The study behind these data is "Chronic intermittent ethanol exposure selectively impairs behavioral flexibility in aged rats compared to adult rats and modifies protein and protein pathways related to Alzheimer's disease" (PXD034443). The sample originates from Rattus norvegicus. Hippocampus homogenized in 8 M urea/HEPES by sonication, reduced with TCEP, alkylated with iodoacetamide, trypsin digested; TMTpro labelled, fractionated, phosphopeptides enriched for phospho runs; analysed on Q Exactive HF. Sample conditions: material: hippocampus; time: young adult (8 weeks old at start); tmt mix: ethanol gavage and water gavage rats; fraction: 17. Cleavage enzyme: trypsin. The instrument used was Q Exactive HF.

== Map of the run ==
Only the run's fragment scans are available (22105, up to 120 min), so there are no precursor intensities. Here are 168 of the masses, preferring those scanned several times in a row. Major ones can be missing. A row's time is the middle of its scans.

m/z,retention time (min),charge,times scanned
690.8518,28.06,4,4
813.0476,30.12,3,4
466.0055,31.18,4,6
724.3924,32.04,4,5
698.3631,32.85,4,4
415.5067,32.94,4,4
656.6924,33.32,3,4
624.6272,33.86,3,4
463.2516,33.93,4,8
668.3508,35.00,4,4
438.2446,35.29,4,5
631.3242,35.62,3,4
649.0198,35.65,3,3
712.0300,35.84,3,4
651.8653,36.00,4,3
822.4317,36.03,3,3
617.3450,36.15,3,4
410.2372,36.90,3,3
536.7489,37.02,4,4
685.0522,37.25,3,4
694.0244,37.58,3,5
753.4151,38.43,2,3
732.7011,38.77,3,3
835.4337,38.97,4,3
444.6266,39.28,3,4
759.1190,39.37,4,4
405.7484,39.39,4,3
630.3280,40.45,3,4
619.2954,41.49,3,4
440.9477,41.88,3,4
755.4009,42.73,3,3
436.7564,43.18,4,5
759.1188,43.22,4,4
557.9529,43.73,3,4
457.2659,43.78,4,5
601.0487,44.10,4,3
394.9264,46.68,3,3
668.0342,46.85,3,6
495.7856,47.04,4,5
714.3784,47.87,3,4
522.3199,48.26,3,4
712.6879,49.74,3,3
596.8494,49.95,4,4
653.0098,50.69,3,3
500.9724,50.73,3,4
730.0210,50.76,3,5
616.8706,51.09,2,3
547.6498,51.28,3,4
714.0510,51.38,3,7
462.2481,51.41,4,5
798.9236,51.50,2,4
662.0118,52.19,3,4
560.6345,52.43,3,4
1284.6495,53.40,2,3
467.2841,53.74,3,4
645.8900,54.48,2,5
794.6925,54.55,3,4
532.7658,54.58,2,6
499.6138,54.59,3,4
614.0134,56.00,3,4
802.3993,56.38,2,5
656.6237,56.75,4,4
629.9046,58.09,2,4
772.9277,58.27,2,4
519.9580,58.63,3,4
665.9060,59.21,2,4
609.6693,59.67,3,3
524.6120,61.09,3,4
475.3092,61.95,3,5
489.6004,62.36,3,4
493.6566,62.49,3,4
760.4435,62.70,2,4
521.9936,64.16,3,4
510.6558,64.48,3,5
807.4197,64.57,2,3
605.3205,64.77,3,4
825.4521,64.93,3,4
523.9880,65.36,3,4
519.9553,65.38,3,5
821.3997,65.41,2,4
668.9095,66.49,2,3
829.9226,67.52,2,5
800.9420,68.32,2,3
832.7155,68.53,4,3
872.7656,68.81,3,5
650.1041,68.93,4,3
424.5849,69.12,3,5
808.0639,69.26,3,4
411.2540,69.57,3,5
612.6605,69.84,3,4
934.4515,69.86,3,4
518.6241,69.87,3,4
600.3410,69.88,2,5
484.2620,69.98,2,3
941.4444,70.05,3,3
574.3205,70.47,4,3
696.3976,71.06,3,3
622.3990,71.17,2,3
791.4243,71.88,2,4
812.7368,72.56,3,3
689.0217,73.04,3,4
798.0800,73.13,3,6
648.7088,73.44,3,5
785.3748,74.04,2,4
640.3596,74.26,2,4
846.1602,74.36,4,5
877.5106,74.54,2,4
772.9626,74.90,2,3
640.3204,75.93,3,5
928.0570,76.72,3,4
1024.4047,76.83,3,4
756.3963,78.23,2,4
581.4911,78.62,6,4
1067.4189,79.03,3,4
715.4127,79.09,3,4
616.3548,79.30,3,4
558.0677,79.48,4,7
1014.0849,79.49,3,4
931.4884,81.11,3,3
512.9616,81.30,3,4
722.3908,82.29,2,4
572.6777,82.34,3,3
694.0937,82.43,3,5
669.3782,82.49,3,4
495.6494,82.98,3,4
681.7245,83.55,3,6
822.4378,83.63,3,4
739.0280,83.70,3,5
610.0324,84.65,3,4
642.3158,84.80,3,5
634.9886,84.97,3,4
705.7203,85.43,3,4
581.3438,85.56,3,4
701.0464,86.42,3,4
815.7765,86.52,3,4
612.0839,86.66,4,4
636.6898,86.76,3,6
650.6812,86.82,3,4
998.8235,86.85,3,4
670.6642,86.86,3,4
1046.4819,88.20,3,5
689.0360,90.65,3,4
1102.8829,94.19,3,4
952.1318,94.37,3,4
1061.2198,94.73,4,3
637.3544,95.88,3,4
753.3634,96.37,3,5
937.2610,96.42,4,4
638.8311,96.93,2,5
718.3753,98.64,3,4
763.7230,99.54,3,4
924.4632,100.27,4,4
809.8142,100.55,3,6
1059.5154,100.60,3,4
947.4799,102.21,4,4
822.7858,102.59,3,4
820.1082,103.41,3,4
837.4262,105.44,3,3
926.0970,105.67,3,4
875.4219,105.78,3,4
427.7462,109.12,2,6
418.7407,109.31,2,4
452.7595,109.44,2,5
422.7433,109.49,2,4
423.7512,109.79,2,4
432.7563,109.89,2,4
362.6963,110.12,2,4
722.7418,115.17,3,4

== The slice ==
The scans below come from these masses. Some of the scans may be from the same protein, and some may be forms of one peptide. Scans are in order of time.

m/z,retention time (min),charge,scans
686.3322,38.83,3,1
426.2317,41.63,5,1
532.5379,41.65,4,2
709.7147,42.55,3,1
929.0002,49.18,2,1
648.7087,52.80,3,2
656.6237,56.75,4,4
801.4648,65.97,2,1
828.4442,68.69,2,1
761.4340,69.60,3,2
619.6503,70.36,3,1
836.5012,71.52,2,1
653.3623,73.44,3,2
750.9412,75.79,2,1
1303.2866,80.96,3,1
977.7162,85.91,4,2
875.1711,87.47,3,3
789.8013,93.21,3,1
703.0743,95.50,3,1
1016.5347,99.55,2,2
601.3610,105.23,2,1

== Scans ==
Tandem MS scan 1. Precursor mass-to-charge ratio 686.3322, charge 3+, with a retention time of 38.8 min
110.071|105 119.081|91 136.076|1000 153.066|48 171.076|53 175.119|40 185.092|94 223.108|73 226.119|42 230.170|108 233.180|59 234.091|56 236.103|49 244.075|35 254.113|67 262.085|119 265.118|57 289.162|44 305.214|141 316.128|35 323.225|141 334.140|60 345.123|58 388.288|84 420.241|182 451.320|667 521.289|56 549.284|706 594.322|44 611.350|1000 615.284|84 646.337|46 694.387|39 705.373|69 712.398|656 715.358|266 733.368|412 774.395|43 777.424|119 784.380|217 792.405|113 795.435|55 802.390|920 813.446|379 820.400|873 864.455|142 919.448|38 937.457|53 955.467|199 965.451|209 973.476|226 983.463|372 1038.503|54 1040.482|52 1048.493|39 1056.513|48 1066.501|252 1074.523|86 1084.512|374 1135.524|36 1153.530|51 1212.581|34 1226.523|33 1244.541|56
Candidate: (+304.21)-DEPSSYTC(+57.02)TTC(+57.02)K(+304.21) (99%)
Labelled peaks: 136.076 imm Y, 185.092 int PS, 234.091 int TC(+57.02)-CO, 244.075 int TC(+57.02)-H2O, 262.085 int TC(+57.02), 265.118 int YT, 305.214 cleaved tag, 420.241 b1, 451.320 y1, 521.289 a2, 549.284 b2, 594.322 y2-NH3, 611.350 y2, 646.337 b3, 694.387 y3-H2O, 705.373 a4, 712.398 y3, 715.358 b4-H2O, 733.368 b4, 792.405 a5, 795.435 y4-H2O, 802.390 b5-H2O, 813.446 y4, 820.400 b5, 955.467 y5-H2O, 965.451 b6-H2O, 973.476 y5, 983.463 b6, 1056.513 y6-H2O, 1066.501 b7-H2O, 1074.523 y6, 1084.512 b7, 1226.523 b8-H2O, 1244.541 b8

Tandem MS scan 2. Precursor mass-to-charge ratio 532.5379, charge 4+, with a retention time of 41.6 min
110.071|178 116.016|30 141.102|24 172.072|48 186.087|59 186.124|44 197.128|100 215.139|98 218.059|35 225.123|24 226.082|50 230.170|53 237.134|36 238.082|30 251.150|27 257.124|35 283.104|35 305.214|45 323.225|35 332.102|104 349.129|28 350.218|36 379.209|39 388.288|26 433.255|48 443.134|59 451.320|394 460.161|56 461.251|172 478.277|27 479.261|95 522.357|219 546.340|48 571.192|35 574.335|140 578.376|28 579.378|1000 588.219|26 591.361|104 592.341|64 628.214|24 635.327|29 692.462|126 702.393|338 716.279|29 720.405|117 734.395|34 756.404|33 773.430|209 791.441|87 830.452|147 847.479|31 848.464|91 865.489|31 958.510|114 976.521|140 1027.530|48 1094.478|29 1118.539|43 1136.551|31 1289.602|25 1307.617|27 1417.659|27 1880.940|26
Candidate: EIVHIQAGQC(+57.02)GNQIGAK(+304.21) (50%); EIVHLQAGQC(+57.02)GNQIGAK(+304.21) (50%)
Labelled peaks, taking the likeliest candidate: 110.071 imm H, 172.072 int GN, 186.087 int GQ, 215.139 a2, 218.059 int C(+57.02)G, 225.123 b2-H2O, 237.134 int VH, 251.150 int HI, 257.124 int QAG, 305.214 cleaved tag, 332.102 int C(+57.02)GN, 350.218 int IVH, 379.209 int HIQ, 451.320 y1, 460.161 int QC(+57.02)GN, 461.251 b4-H2O, 478.277 int VHIQ, 479.261 b4, 522.357 y2, 574.335 b5-H2O, 579.378 y3, 592.341 b5, 692.462 y4, 702.393 b6-H2O, 720.405 b6, 773.430 b7-H2O, 791.441 b7, 830.452 b8-H2O, 848.464 b8, 958.510 b9-H2O, 976.521 b9, 1118.539 b10-H2O, 1136.551 b10, 1289.602 b12-H2O, 1307.617 b12, 1417.659 b13-H2O

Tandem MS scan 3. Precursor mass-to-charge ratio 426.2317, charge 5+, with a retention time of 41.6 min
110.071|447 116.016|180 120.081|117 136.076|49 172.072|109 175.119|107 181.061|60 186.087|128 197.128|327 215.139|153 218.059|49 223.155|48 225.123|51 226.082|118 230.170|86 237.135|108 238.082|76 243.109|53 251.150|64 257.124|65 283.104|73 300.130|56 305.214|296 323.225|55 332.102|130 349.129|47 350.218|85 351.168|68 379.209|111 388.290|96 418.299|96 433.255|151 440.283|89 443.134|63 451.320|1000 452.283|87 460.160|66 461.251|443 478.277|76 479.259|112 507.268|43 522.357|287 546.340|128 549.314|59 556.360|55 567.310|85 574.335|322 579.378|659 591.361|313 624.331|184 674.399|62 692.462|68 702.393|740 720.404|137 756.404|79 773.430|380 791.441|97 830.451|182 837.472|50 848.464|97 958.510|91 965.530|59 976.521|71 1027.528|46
Candidate: EIVHIQAGQC(+57.02)GNQIGAK(+304.21) (50%); EIVHLQAGQC(+57.02)GNQIGAK(+304.21) (50%)
Labelled peaks, taking the likeliest candidate: 110.071 imm H, 172.072 int GN, 186.087 int GQ, 215.139 a2, 218.059 int C(+57.02)G, 223.155 int HI-CO, 225.123 b2-H2O, 237.135 int VH, 243.109 int NQ, 251.150 int HI, 257.124 int QAG, 300.130 int GNQ, 305.214 cleaved tag, 332.102 int C(+57.02)GN, 350.218 int IVH, 379.209 int HIQ, 451.320 y1, 460.160 int QC(+57.02)GN, 461.251 b4-H2O, 478.277 int VHIQ, 479.259 b4, 522.357 y2, 574.335 b5-H2O, 579.378 y3, 692.462 y4, 702.393 b6-H2O, 720.404 b6, 773.430 b7-H2O, 791.441 b7, 830.451 b8-H2O, 848.464 b8, 958.510 b9-H2O, 976.521 b9

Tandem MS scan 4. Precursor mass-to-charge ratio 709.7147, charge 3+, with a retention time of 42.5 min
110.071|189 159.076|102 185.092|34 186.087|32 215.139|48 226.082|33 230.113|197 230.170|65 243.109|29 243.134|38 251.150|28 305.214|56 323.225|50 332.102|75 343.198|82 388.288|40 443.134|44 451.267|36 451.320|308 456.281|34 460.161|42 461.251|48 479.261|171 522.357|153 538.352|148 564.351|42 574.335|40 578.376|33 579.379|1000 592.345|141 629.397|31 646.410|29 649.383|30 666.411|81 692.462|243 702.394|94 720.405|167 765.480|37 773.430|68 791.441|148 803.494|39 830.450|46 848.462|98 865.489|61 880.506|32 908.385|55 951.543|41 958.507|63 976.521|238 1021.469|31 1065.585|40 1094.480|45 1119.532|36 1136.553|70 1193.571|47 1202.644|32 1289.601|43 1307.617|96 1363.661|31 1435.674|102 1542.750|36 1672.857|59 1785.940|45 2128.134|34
Candidate: EIVHIQAGQC(+57.02)GNQIGAK(+304.21) (50%); EIVHLQAGQC(+57.02)GNQIGAK(+304.21) (50%)
Labelled peaks, taking the likeliest candidate: 110.071 imm H, 186.087 int GQ, 215.139 a2, 243.109 int NQ, 243.134 b2, 251.150 int HI, 305.214 cleaved tag, 332.102 int C(+57.02)GN, 451.267 a4, 451.320 y1, 460.161 int QC(+57.02)GN, 461.251 b4-H2O, 479.261 b4, 522.357 y2, 564.351 a5, 574.335 b5-H2O, 579.379 y3, 592.345 b5, 692.462 y4, 702.394 b6-H2O, 720.405 b6, 773.430 b7-H2O, 791.441 b7, 803.494 y5-NH3, 830.450 b8-H2O, 848.462 b8, 958.507 b9-H2O, 976.521 b9, 1119.532 b10-NH3, 1136.553 b10, 1193.571 b11, 1289.601 b12-H2O, 1307.617 b12, 1435.674 b13, 1785.940 y14

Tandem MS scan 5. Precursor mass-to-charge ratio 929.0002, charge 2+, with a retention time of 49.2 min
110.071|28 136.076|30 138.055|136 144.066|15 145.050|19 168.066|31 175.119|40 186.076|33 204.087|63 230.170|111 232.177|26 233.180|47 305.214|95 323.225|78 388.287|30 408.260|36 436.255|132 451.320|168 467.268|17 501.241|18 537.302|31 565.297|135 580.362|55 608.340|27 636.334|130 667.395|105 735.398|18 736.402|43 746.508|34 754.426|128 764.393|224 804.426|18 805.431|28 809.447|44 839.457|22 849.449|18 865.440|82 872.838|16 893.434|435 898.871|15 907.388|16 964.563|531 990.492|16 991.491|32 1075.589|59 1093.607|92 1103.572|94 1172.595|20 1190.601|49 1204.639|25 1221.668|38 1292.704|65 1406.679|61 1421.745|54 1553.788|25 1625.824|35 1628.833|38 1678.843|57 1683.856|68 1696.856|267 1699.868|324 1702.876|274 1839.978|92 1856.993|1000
Candidate: (+304.21)-MEAQEPLSSEK(+304.21) (99%)
Labelled peaks: 305.214 cleaved tag, 408.260 a1, 436.255 b1, 451.320 y1, 537.302 a2, 565.297 b2, 580.362 y2, 608.340 a3, 636.334 b3, 667.395 y3, 736.402 a4, 754.426 y4, 764.393 b4, 865.440 a5, 893.434 b5, 964.563 y6, 990.492 b6, 1075.589 y7-H2O, 1093.607 y7, 1103.572 b7, 1172.595 b8-H2O, 1190.601 b8, 1204.639 y8-NH3, 1221.668 y8, 1292.704 y9, 1406.679 b10, 1421.745 y10, 1856.993 parent

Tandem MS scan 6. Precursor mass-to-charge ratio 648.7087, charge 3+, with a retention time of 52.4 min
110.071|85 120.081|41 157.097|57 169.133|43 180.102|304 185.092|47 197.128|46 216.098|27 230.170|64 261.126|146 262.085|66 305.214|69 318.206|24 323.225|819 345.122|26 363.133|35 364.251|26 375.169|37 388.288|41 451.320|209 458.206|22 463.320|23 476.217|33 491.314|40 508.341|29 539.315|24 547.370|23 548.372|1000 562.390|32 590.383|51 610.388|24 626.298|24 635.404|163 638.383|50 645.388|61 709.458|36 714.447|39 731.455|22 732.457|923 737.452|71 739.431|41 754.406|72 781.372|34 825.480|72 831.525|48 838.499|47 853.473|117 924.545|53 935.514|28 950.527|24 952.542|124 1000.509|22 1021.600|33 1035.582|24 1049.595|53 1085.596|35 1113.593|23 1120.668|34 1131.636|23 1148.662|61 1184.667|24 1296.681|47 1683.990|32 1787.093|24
Candidate: (+304.21)-IM(+15.99)NTFSVVPSPK(+304.21) (70%); none of these (30%)
Labelled peaks: 120.081 imm F, 157.097 int PS-CO, 169.133 int VP-CO, 185.092 int PS, 197.128 int VP, 216.098 int NT, 262.085 int M(+15.99)N, 305.214 cleaved tag, 318.206 y3++, 345.122 int M(+15.99)NT-H2O, 363.133 int M(+15.99)NT, 451.320 y1, 548.372 y2, 635.404 y3, 714.447 y4-H2O, 732.457 y4, 831.525 y5, 950.527 b6-CH4SO, 1049.595 b7-CH4SO, 1085.596 a7, 1113.593 b7, 1148.662 b8-CH4SO

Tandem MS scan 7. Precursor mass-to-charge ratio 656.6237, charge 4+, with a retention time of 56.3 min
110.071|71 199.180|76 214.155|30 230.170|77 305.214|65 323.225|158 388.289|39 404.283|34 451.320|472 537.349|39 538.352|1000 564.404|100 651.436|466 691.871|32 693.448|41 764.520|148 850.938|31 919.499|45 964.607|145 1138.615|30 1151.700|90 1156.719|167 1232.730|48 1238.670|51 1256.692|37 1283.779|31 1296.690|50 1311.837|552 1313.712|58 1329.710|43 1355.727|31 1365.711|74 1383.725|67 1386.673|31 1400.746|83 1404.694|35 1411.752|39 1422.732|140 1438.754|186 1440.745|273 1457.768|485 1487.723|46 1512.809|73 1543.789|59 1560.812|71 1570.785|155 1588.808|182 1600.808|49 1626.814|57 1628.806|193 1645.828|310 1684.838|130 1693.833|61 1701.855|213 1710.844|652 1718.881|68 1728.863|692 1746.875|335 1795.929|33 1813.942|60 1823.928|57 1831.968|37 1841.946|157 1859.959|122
Candidate: (+304.21)-QLTHSLGGGTGSGMGTLLISK(+304.21) (99%)
Labelled peaks: 110.071 imm H, 305.214 cleaved tag, 451.320 y1, 538.352 y2, 651.436 y3, 691.871 b12-H2O++, 764.520 y4, 1138.615 b9-NH3, 1238.670 b10-H2O, 1256.692 b10, 1296.690 b11-NH3, 1313.712 b11, 1383.725 b12-NH3, 1400.746 b12, 1440.745 b13-NH3, 1457.768 b13, 1560.812 a14, 1570.785 b14-H2O, 1588.808 b14, 1628.806 b15-NH3, 1645.828 b15, 1718.881 a16, 1728.863 b16-H2O, 1746.875 b16, 1831.968 a17, 1841.946 b17-H2O, 1859.959 b17

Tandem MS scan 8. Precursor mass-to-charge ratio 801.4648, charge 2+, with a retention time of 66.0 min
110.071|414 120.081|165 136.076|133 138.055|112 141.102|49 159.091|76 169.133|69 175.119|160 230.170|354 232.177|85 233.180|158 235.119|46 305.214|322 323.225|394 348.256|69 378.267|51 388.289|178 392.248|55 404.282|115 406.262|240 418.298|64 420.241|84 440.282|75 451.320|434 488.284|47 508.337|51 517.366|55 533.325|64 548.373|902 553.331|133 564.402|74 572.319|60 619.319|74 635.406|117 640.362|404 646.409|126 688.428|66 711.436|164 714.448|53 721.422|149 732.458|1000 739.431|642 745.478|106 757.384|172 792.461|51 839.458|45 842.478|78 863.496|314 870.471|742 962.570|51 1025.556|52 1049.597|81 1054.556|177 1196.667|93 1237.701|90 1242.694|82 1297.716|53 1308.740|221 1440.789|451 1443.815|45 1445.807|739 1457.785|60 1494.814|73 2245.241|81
Candidate: (+304.21)-TFSVMPSPK(+304.21) (99%)
Labelled peaks: 120.081 imm F, 305.214 cleaved tag, 378.267 a1, 406.262 b1, 451.320 y1, 548.373 y2, 553.331 b2, 635.406 y3, 640.362 b3, 711.436 a4, 714.448 y4-H2O, 721.422 b4-H2O, 732.458 y4, 739.431 b4, 792.461 parent-H2O++, 842.478 a5, 863.496 y5, 870.471 b5, 962.570 y6, 1049.597 y7, 1054.556 b7, 1196.667 y8

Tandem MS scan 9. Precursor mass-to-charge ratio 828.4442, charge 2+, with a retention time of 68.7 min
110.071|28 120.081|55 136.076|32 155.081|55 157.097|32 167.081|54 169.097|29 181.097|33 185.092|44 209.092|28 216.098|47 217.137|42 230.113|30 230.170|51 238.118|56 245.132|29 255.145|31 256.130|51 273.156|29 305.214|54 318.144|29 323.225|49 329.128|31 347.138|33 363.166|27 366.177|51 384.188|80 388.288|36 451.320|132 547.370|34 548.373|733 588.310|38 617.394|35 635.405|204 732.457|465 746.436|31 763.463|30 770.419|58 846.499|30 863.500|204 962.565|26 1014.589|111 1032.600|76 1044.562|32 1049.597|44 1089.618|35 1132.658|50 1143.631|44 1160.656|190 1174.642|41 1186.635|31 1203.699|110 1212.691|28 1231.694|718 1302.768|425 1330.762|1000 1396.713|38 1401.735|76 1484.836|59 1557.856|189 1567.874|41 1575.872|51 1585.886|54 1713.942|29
Compared with scan 8, this peptide measures about 53.96 Da heavier. Shared peaks include that scan's y1, y2, y3, y4, y5, y6 and y7.
Candidate: IMNTFSVMPSPK(+304.21) (99%)
Labelled peaks: 120.081 imm F, 217.137 a2, 245.132 b2, 305.214 cleaved tag, 329.128 int MNT-H2O, 347.138 int MNT, 363.166 int NTF, 451.320 y1, 548.373 y2, 617.394 y3-H2O, 635.405 y3, 732.457 y4, 863.500 y5, 962.565 y6, 1049.597 y7

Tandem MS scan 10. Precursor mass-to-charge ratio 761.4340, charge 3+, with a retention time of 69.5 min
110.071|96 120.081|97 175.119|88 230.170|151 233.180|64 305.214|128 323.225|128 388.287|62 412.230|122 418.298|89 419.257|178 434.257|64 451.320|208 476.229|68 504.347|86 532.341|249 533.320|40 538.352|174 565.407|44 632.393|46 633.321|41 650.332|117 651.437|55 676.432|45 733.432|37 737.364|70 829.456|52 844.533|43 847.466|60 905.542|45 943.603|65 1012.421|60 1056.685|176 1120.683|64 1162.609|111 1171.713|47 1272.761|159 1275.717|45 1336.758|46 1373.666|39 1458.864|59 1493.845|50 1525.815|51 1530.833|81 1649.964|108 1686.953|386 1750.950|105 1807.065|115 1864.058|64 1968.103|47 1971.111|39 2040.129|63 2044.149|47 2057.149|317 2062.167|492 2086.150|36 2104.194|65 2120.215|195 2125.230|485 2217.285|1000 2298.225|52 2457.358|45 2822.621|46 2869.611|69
Candidate: (+304.21)-NIPMSVTDIVK(+304.21)PGM(+15.99)R (99%)
Labelled peaks: 175.119 y1, 305.214 cleaved tag, 412.230 y4-CH4SO, 419.257 b1, 476.229 y4, 504.347 a2, 532.341 b2, 829.456 b5-H2O, 844.533 y5-CH4SO, 847.466 b5, 943.603 y6-CH4SO, 1056.685 y7-CH4SO, 1120.683 y7, 1162.609 b8, 1171.713 y8-CH4SO, 1272.761 y9-CH4SO, 1336.758 y9, 1458.864 y11-CH4SO, 1686.953 y13-CH4SO, 1750.950 y13, 1807.065 b11

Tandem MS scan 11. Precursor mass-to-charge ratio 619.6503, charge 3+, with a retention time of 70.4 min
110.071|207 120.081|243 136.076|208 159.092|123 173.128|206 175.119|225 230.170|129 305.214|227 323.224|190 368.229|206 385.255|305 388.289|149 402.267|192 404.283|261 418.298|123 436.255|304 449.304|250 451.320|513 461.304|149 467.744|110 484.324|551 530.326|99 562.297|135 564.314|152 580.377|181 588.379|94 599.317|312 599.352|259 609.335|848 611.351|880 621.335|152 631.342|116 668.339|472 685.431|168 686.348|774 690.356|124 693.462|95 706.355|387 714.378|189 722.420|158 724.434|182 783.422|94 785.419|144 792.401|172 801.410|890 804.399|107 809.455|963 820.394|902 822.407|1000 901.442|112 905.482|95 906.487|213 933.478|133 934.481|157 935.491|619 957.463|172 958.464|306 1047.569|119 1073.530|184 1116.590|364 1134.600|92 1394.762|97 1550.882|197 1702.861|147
Candidate: (+304.21)-MYSVDGVSDDVPIR (99%)
Labelled peaks: 136.076 imm Y, 175.119 y1, 305.214 cleaved tag, 368.229 y3-NH3, 385.255 y3, 436.255 b1, 484.324 y4, 599.317 b2, 599.352 y5, 668.339 b3-H2O, 686.348 b3, 714.378 y6, 785.419 b4, 801.410 y7, 957.463 b6

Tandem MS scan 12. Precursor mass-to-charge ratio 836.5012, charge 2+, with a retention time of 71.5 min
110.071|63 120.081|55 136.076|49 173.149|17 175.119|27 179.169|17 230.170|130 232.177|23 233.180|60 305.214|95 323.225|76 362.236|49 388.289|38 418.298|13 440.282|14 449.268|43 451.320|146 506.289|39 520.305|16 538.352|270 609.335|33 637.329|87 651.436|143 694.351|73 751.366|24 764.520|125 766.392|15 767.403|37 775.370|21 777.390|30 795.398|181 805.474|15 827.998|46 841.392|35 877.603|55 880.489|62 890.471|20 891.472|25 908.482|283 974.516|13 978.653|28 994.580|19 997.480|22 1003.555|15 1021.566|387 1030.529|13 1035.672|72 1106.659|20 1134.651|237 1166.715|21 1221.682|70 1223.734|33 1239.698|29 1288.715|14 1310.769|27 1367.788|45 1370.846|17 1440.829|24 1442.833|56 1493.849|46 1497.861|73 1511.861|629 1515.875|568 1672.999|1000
Relative to scan 7, this peptide measures about 951.48 Da lighter. Shared peaks include scan 7's y1, y2, y3 and y4. Shifted by that mass: that scan's b11 to 362.236 (b1 here), b12 to 449.268 (b2 here), b13 to 506.289 (b3 here), b14 to 637.329 (b4 here), b15 to 694.351 (b5 here).
Candidate: (+304.21)-GSGMGTLLISK(+304.21) (99%)
Labelled peaks: 305.214 cleaved tag, 362.236 b1, 449.268 b2, 451.320 y1, 506.289 b3, 538.352 y2, 609.335 a4, 637.329 b4, 651.436 y3, 694.351 b5, 764.520 y4, 767.403 a6, 777.390 b6-H2O, 795.398 b6, 877.603 y5, 880.489 a7, 890.471 b7-H2O, 908.482 b7, 978.653 y6, 1003.555 b8-H2O, 1021.566 b8, 1035.672 y7, 1106.659 a9, 1134.651 b9, 1166.715 y8, 1221.682 b10, 1223.734 y9, 1310.769 y10

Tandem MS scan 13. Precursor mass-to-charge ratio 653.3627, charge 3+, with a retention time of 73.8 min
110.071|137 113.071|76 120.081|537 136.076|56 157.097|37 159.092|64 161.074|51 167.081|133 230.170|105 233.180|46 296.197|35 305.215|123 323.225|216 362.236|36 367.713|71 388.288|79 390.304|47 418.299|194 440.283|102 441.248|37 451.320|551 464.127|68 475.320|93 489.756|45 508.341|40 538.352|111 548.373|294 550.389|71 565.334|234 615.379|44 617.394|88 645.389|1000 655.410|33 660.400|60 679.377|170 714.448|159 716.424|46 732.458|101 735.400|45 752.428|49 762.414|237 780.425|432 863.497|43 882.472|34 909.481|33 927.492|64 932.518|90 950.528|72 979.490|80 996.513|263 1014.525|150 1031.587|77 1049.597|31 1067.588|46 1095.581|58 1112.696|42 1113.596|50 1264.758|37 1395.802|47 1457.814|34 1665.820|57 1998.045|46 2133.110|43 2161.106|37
Candidate: (+304.21)-IM(+15.99)NTFSVMPS(-18.01)PK(+304.21) (70%); (+304.21)-IM(+15.99)NTFS(-18.01)VMPSPK(+304.21) (15%); none of these (15%)
Labelled peaks, taking the likeliest candidate: 120.081 imm F, 167.081 int PS(-18.01), 305.215 cleaved tag, 390.304 a1, 418.299 b1, 451.320 y1, 548.373 y2, 565.334 b2, 615.379 b3-CH4SO, 617.394 y3, 679.377 b3, 714.448 y4, 716.424 b4-CH4SO, 752.428 a4, 762.414 b4-H2O, 780.425 b4, 863.497 b5-CH4SO, 909.481 b5-H2O, 927.492 b5, 950.528 b6-CH4SO, 996.513 b6-H2O, 1014.525 b6, 1031.587 y7, 1049.597 b7-CH4SO, 1095.581 b7-H2O, 1113.596 b7

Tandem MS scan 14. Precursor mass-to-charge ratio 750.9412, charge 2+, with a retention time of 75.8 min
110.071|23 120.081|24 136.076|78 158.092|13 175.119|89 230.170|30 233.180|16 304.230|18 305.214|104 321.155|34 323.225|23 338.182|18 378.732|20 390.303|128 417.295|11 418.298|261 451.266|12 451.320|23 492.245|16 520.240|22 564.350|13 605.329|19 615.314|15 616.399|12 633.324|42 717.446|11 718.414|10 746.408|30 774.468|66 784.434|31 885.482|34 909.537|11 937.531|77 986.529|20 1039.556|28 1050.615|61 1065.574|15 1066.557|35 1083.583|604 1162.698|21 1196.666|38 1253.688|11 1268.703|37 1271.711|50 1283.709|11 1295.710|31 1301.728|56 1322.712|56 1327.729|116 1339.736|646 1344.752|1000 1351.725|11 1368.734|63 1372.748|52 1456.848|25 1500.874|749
Candidate: (+304.21)-LPTTGYLIYR (99%)
Labelled peaks: 136.076 imm Y, 158.092 y1-NH3, 175.119 y1, 305.214 cleaved tag, 321.155 y2-NH3, 338.182 y2, 390.303 a1, 418.298 b1, 451.266 y3, 520.240 int PTTGY, 564.350 y4, 616.399 b3, 633.324 int PTTGYL, 717.446 b4, 774.468 b5, 784.434 y6, 885.482 y7, 909.537 a6, 937.531 b6, 986.529 y8, 1050.615 b7, 1065.574 y9-H2O, 1066.557 y9-NH3, 1083.583 y9, 1500.874 parent

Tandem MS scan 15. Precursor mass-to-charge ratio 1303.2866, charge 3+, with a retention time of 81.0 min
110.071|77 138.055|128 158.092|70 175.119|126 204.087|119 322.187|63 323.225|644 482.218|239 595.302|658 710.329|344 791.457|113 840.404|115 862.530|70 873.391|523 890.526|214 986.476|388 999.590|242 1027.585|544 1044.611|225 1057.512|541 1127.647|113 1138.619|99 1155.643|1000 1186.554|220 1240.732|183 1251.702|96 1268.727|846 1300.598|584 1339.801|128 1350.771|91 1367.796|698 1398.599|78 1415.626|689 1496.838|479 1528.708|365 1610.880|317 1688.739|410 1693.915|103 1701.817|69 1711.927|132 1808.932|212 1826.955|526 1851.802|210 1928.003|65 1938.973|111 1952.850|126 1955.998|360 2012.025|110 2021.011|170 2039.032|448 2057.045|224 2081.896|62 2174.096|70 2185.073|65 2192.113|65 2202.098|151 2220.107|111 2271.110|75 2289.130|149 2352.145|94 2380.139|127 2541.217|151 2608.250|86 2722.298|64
Candidate: (+304.21)-NATLSVHQLVENTDETYC(+57.02)IDNEALYDIC(+57.02)FR (99%)
Labelled peaks: 110.071 imm H, 158.092 y1-NH3, 175.119 y1, 322.187 y2, 482.218 y3, 595.302 y4, 710.329 y5, 791.457 b5, 862.530 a6, 873.391 y6, 890.526 b6, 986.476 y7, 999.590 a7, 1027.585 b7, 1057.512 y8, 1127.647 a8, 1138.619 b8-NH3, 1155.643 b8, 1186.554 y9, 1240.732 a9, 1251.702 b9-NH3, 1268.727 b9, 1300.598 y10, 1339.801 a10, 1350.771 b10-NH3, 1367.796 b10, 1398.599 y11-NH3, 1415.626 y11, 1496.838 b11, 1528.708 y12, 1610.880 b12, 1688.739 y13, 1693.915 b13-H2O, 1711.927 b13, 1808.932 b14-H2O, 1826.955 b14, 1851.802 y14, 1928.003 a15, 1938.973 b15-NH3, 1952.850 y15, 1955.998 b15, 2039.032 b16-H2O, 2057.045 b16, 2081.896 y16, 2192.113 a17, 2202.098 b17-H2O, 2220.107 b17, 2352.145 a18, 2380.139 b18, 2608.250 b20, 2722.298 b21

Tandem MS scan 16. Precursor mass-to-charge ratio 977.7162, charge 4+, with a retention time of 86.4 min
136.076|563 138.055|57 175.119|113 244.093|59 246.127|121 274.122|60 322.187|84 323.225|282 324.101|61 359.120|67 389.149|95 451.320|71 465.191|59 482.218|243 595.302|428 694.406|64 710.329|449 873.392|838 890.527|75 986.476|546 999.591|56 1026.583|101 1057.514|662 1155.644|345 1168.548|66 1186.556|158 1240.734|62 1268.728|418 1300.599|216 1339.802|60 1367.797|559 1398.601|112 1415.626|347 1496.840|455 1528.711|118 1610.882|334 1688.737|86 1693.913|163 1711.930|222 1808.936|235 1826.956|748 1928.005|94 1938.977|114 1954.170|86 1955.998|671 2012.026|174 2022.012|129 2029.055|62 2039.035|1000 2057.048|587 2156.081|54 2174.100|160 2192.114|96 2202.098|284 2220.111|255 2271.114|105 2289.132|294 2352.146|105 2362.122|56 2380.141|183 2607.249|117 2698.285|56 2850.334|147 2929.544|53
The same neutral mass as scan 15, in a different charge state, but 5 min later. Recurring here: that scan's y6, y7, y8, y9, y10, y11, y12 and y13.
Candidate: (+304.21)-NATLSVHQLVENTDETYC(+57.02)IDNEALYDIC(+57.02)FR (99%)
Labelled peaks: 136.076 imm Y, 175.119 y1, 244.093 int EN, 246.127 int C(+57.02)I-CO, 274.122 int C(+57.02)I, 322.187 y2, 324.101 int YC(+57.02), 359.120 int DNE, 389.149 int C(+57.02)ID, 465.191 y3-NH3, 482.218 y3, 595.302 y4, 710.329 y5, 873.392 y6, 890.527 b6, 986.476 y7, 1057.514 y8, 1155.644 b8, 1168.548 y9-H2O, 1186.556 y9, 1240.734 a9, 1268.728 b9, 1300.599 y10, 1339.802 a10, 1367.797 b10, 1398.601 y11-NH3, 1415.626 y11, 1496.840 b11, 1528.711 y12, 1610.882 b12, 1688.737 y13, 1693.913 b13-H2O, 1711.930 b13, 1808.936 b14-H2O, 1826.956 b14, 1928.005 a15, 1938.977 b15-NH3, 1955.998 b15, 2029.055 a16, 2039.035 b16-H2O, 2057.048 b16, 2192.114 a17, 2202.098 b17-H2O, 2220.111 b17, 2352.146 a18, 2362.122 b18-H2O, 2380.141 b18

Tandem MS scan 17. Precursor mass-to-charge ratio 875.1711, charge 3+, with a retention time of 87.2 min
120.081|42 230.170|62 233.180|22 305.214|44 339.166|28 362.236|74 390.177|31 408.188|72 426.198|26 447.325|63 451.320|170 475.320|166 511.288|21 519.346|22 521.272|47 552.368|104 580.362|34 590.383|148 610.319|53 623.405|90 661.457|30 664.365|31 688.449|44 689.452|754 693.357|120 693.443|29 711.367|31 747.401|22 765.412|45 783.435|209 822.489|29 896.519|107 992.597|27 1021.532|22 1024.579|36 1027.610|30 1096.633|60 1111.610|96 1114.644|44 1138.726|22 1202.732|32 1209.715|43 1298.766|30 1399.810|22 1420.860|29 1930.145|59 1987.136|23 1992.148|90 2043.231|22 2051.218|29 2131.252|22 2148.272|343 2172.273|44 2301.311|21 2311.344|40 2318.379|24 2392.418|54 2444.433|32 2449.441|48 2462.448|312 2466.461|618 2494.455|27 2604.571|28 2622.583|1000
Candidate: (+304.21)-TLAVPPGSSIATLSQLC(+57.02)ATK(+304.21) (99%)
Labelled peaks: 305.214 cleaved tag, 339.166 int PPGS, 426.198 int PPGSS, 451.320 y1, 519.346 b2, 552.368 y2, 590.383 b3, 623.405 y3, 661.457 a4, 689.452 b4, 783.435 y4, 896.519 y5, 1024.579 y6, 1027.610 b8, 1096.633 b9-H2O, 1111.610 y7, 1114.644 b9, 1209.715 b10-H2O, 1298.766 b11, 1399.810 b12
Another precursor seems to contribute: (+304.21)-GIPPLSLRPANPLGIEIEK(+304.21), charge 3, m/z 874.87; its peaks: 475.320 b2, 580.362 y2, 693.443 y3, 822.489 y4, 992.597 y6, 1138.726 b8, 1202.732 y8, 1420.860 b11, 1930.145 b16, 2043.231 b17, 2051.218 y16, 2148.272 y17, 2172.273 b18

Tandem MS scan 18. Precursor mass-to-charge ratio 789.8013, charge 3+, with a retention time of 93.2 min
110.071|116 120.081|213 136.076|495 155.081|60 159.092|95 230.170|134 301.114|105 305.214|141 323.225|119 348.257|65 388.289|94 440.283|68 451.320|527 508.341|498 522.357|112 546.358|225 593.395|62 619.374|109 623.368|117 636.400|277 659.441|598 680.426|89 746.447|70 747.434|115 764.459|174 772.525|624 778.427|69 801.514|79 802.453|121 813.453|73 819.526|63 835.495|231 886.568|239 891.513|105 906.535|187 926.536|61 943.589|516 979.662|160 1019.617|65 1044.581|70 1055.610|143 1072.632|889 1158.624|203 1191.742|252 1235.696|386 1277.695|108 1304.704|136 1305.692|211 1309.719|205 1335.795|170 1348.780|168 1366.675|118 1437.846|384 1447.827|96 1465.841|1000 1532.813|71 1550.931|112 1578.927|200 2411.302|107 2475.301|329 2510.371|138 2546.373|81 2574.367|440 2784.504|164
Candidate: (+304.21)-GLALLNGEYLLAAQQGK(+304.21) (99%)
Labelled peaks: 136.076 imm Y, 301.114 int NGE, 305.214 cleaved tag, 451.320 y1, 508.341 y2, 546.358 b3, 619.374 y3-NH3, 636.400 y3, 659.441 b4, 746.447 y4-H2O, 747.434 y4-NH3, 764.459 y4, 772.525 b5, 835.495 y5, 886.568 b6, 906.535 y6, 943.589 b7, 1019.617 y7, 1055.610 b8-NH3, 1072.632 b8, 1235.696 b9, 1348.780 b10

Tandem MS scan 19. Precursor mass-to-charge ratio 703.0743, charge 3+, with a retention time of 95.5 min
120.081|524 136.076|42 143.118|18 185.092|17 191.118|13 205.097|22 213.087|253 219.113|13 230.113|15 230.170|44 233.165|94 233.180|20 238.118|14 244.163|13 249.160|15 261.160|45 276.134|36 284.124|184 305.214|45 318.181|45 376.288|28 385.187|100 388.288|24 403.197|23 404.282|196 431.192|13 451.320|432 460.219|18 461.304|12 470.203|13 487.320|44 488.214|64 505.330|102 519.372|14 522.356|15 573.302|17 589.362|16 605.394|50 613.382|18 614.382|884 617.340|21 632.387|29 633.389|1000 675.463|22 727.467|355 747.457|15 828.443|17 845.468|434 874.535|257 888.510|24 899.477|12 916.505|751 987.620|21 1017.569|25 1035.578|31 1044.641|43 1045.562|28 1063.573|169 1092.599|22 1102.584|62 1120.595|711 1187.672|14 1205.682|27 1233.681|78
Candidate: (+304.21)-VTQPDAFGLFLYK(+304.21) (99%)
Labelled peaks: 120.081 imm F, 136.076 imm Y, 185.092 int PD-CO, 191.118 int AF-CO, 205.097 int FG, 213.087 int PD, 219.113 int AF, 230.113 int TQ, 233.165 int LF-CO, 261.160 int LF, 276.134 int AFG, 284.124 int PDA, 305.214 cleaved tag, 318.181 int FGL, 376.288 a1, 404.282 b1, 431.192 int PDAF, 451.320 y1, 487.320 b2-H2O, 488.214 int PDAFG, 505.330 b2, 605.394 a3, 614.382 y2, 633.389 b3, 727.467 y3, 828.443 b5-NH3, 845.468 b5, 874.535 y4, 888.510 a6, 899.477 b6-NH3, 916.505 b6, 987.620 y5, 1035.578 a7, 1044.641 y6, 1045.562 b7-H2O, 1063.573 b7, 1092.599 a8, 1102.584 b8-H2O, 1120.595 b8, 1205.682 a9, 1233.681 b9

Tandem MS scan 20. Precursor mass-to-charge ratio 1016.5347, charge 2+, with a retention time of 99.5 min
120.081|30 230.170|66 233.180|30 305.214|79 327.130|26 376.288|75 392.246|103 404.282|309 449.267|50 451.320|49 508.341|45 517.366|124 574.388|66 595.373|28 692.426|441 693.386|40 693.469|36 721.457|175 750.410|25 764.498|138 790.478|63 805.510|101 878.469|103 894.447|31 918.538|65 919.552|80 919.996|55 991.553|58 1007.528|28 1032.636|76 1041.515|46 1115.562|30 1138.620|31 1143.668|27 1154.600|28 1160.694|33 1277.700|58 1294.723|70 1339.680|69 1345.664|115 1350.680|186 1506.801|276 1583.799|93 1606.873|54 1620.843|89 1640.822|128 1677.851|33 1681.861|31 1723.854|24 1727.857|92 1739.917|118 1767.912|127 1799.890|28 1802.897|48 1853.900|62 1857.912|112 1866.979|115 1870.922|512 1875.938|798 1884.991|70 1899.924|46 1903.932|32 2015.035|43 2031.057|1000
Candidate: (+304.21)-SGPFGQIFRPDNFVF (99%)
Labelled peaks: 120.081 imm F, 305.214 cleaved tag, 327.130 int PDN, 392.246 b1, 449.267 b2, 693.386 b4, 750.410 b5, 878.469 b6, 894.447 y7, 991.553 b7, 1007.528 parent-H2O++, 1041.515 y8, 1138.620 b8, 1154.600 y9, 1277.700 b9-NH3, 1294.723 b9, 1339.680 y11, 1506.801 b11, 1583.799 y13, 1620.843 b12, 1640.822 y14, 1739.917 a13, 1767.912 b13, 1866.979 b14

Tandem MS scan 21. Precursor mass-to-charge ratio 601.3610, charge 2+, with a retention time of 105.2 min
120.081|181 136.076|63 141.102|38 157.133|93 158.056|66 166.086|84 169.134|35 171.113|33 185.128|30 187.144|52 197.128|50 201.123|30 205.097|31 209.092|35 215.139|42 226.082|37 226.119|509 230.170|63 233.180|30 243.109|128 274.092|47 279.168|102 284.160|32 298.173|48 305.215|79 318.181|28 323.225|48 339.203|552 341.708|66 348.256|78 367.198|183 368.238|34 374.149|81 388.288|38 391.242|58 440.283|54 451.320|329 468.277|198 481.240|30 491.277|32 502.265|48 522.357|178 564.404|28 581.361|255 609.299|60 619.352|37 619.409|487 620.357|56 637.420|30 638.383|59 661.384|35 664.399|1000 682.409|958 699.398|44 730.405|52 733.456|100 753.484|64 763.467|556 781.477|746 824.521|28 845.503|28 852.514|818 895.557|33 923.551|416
Candidate: (+304.21)-YLTVAAIF (99%)
Labelled peaks: 120.081 imm F, 136.076 imm Y, 157.133 int AI-CO, 166.086 y1, 171.113 int VA, 185.128 int AI, 187.144 int LT-CO, 197.128 int LT-H2O, 201.123 int TV, 215.139 int LT, 279.168 y2, 305.215 cleaved tag, 440.283 a1, 468.277 b1, 581.361 b2, 664.399 b3-H2O, 682.409 b3, 753.484 a4, 763.467 b4-H2O, 781.477 b4, 824.521 a5, 852.514 b5, 895.557 a6, 923.551 b6

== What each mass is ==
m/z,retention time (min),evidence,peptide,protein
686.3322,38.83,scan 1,(+304.21)-DEPSSYTC(+57.02)TTC(+57.02)K(+304.21),Bcl11a
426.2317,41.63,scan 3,EIVHIQAGQC(+57.02)GNQIGAK(+304.21) (I or L uncertain),Tubb2b (or a close relative)
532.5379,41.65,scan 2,EIVHIQAGQC(+57.02)GNQIGAK(+304.21) (I or L uncertain),Tubb2b (or a close relative)
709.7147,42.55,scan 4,EIVHIQAGQC(+57.02)GNQIGAK(+304.21) (I or L uncertain),Tubb2b (or a close relative)
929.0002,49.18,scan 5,(+304.21)-MEAQEPLSSEK(+304.21),Bcl11a
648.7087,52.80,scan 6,(+304.21)-IM(+15.99)NTFSVVPSPK(+304.21) (uncertain),"Tubb4b (or a close relative), if the peptide is right"
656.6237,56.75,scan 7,(+304.21)-QLTHSLGGGTGSGMGTLLISK(+304.21),Tubb2b (or a close relative)
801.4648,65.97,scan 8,(+304.21)-TFSVMPSPK(+304.21),Tubb2b (or a close relative)
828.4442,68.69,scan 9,IMNTFSVMPSPK(+304.21),Tubb2b (or a close relative)
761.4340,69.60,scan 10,(+304.21)-NIPMSVTDIVK(+304.21)PGM(+15.99)R,Dnajb4
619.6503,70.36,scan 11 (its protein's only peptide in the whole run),(+304.21)-MYSVDGVSDDVPIR,Nsmf (rests on one peptide)
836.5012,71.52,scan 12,(+304.21)-GSGMGTLLISK(+304.21),Tubb2b (or a close relative)
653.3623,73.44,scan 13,(+304.21)-IM(+15.99)NTFSVMPS(-18.01)PK(+304.21) (site uncertain),Tubb2b (or a close relative)
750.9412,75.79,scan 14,(+304.21)-LPTTGYLIYR,Rin1
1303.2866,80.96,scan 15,(+304.21)-NATLSVHQLVENTDETYC(+57.02)IDNEALYDIC(+57.02)FR,Tubb2b (or a close relative)
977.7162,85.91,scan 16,(+304.21)-NATLSVHQLVENTDETYC(+57.02)IDNEALYDIC(+57.02)FR,Tubb2b (or a close relative)
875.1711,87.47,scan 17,(+304.21)-TLAVPPGSSIATLSQLC(+57.02)ATK(+304.21),Rin1
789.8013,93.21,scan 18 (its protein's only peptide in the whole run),(+304.21)-GLALLNGEYLLAAQQGK(+304.21),Wdr18 (rests on one peptide)
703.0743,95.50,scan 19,(+304.21)-VTQPDAFGLFLYK(+304.21),Rin1
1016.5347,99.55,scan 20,(+304.21)-SGPFGQIFRPDNFVF,Tubb2b (or a close relative)
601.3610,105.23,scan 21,(+304.21)-YLTVAAIF,Tubb2b (or a close relative)

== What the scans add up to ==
- Scans 1 and 5: 2 peptides of BCL11 transcription factor A (Bcl11a, A0A0G2K4M7). These scans cover residues 165-176 and 816-826 of its 827 residues.
- Scans 2, 3, 4, 7, 8, 9, 12, 13, 15, 16, 20 and 21: 8 peptides of Tubulin beta-2B chain (Tubb2b, Q3KRE8). These scans cover residues 3-19, 78-92, 134-154, 163-174, 184-213 and 310-317 of its 445 residues. Each could also come from a close relative.
- Scans 14, 17 and 19: 3 peptides of Ras and Rab interactor 1 (Rin1, P97680). These scans cover residues 643-662, 665-677 and 693-702 of its 774 residues.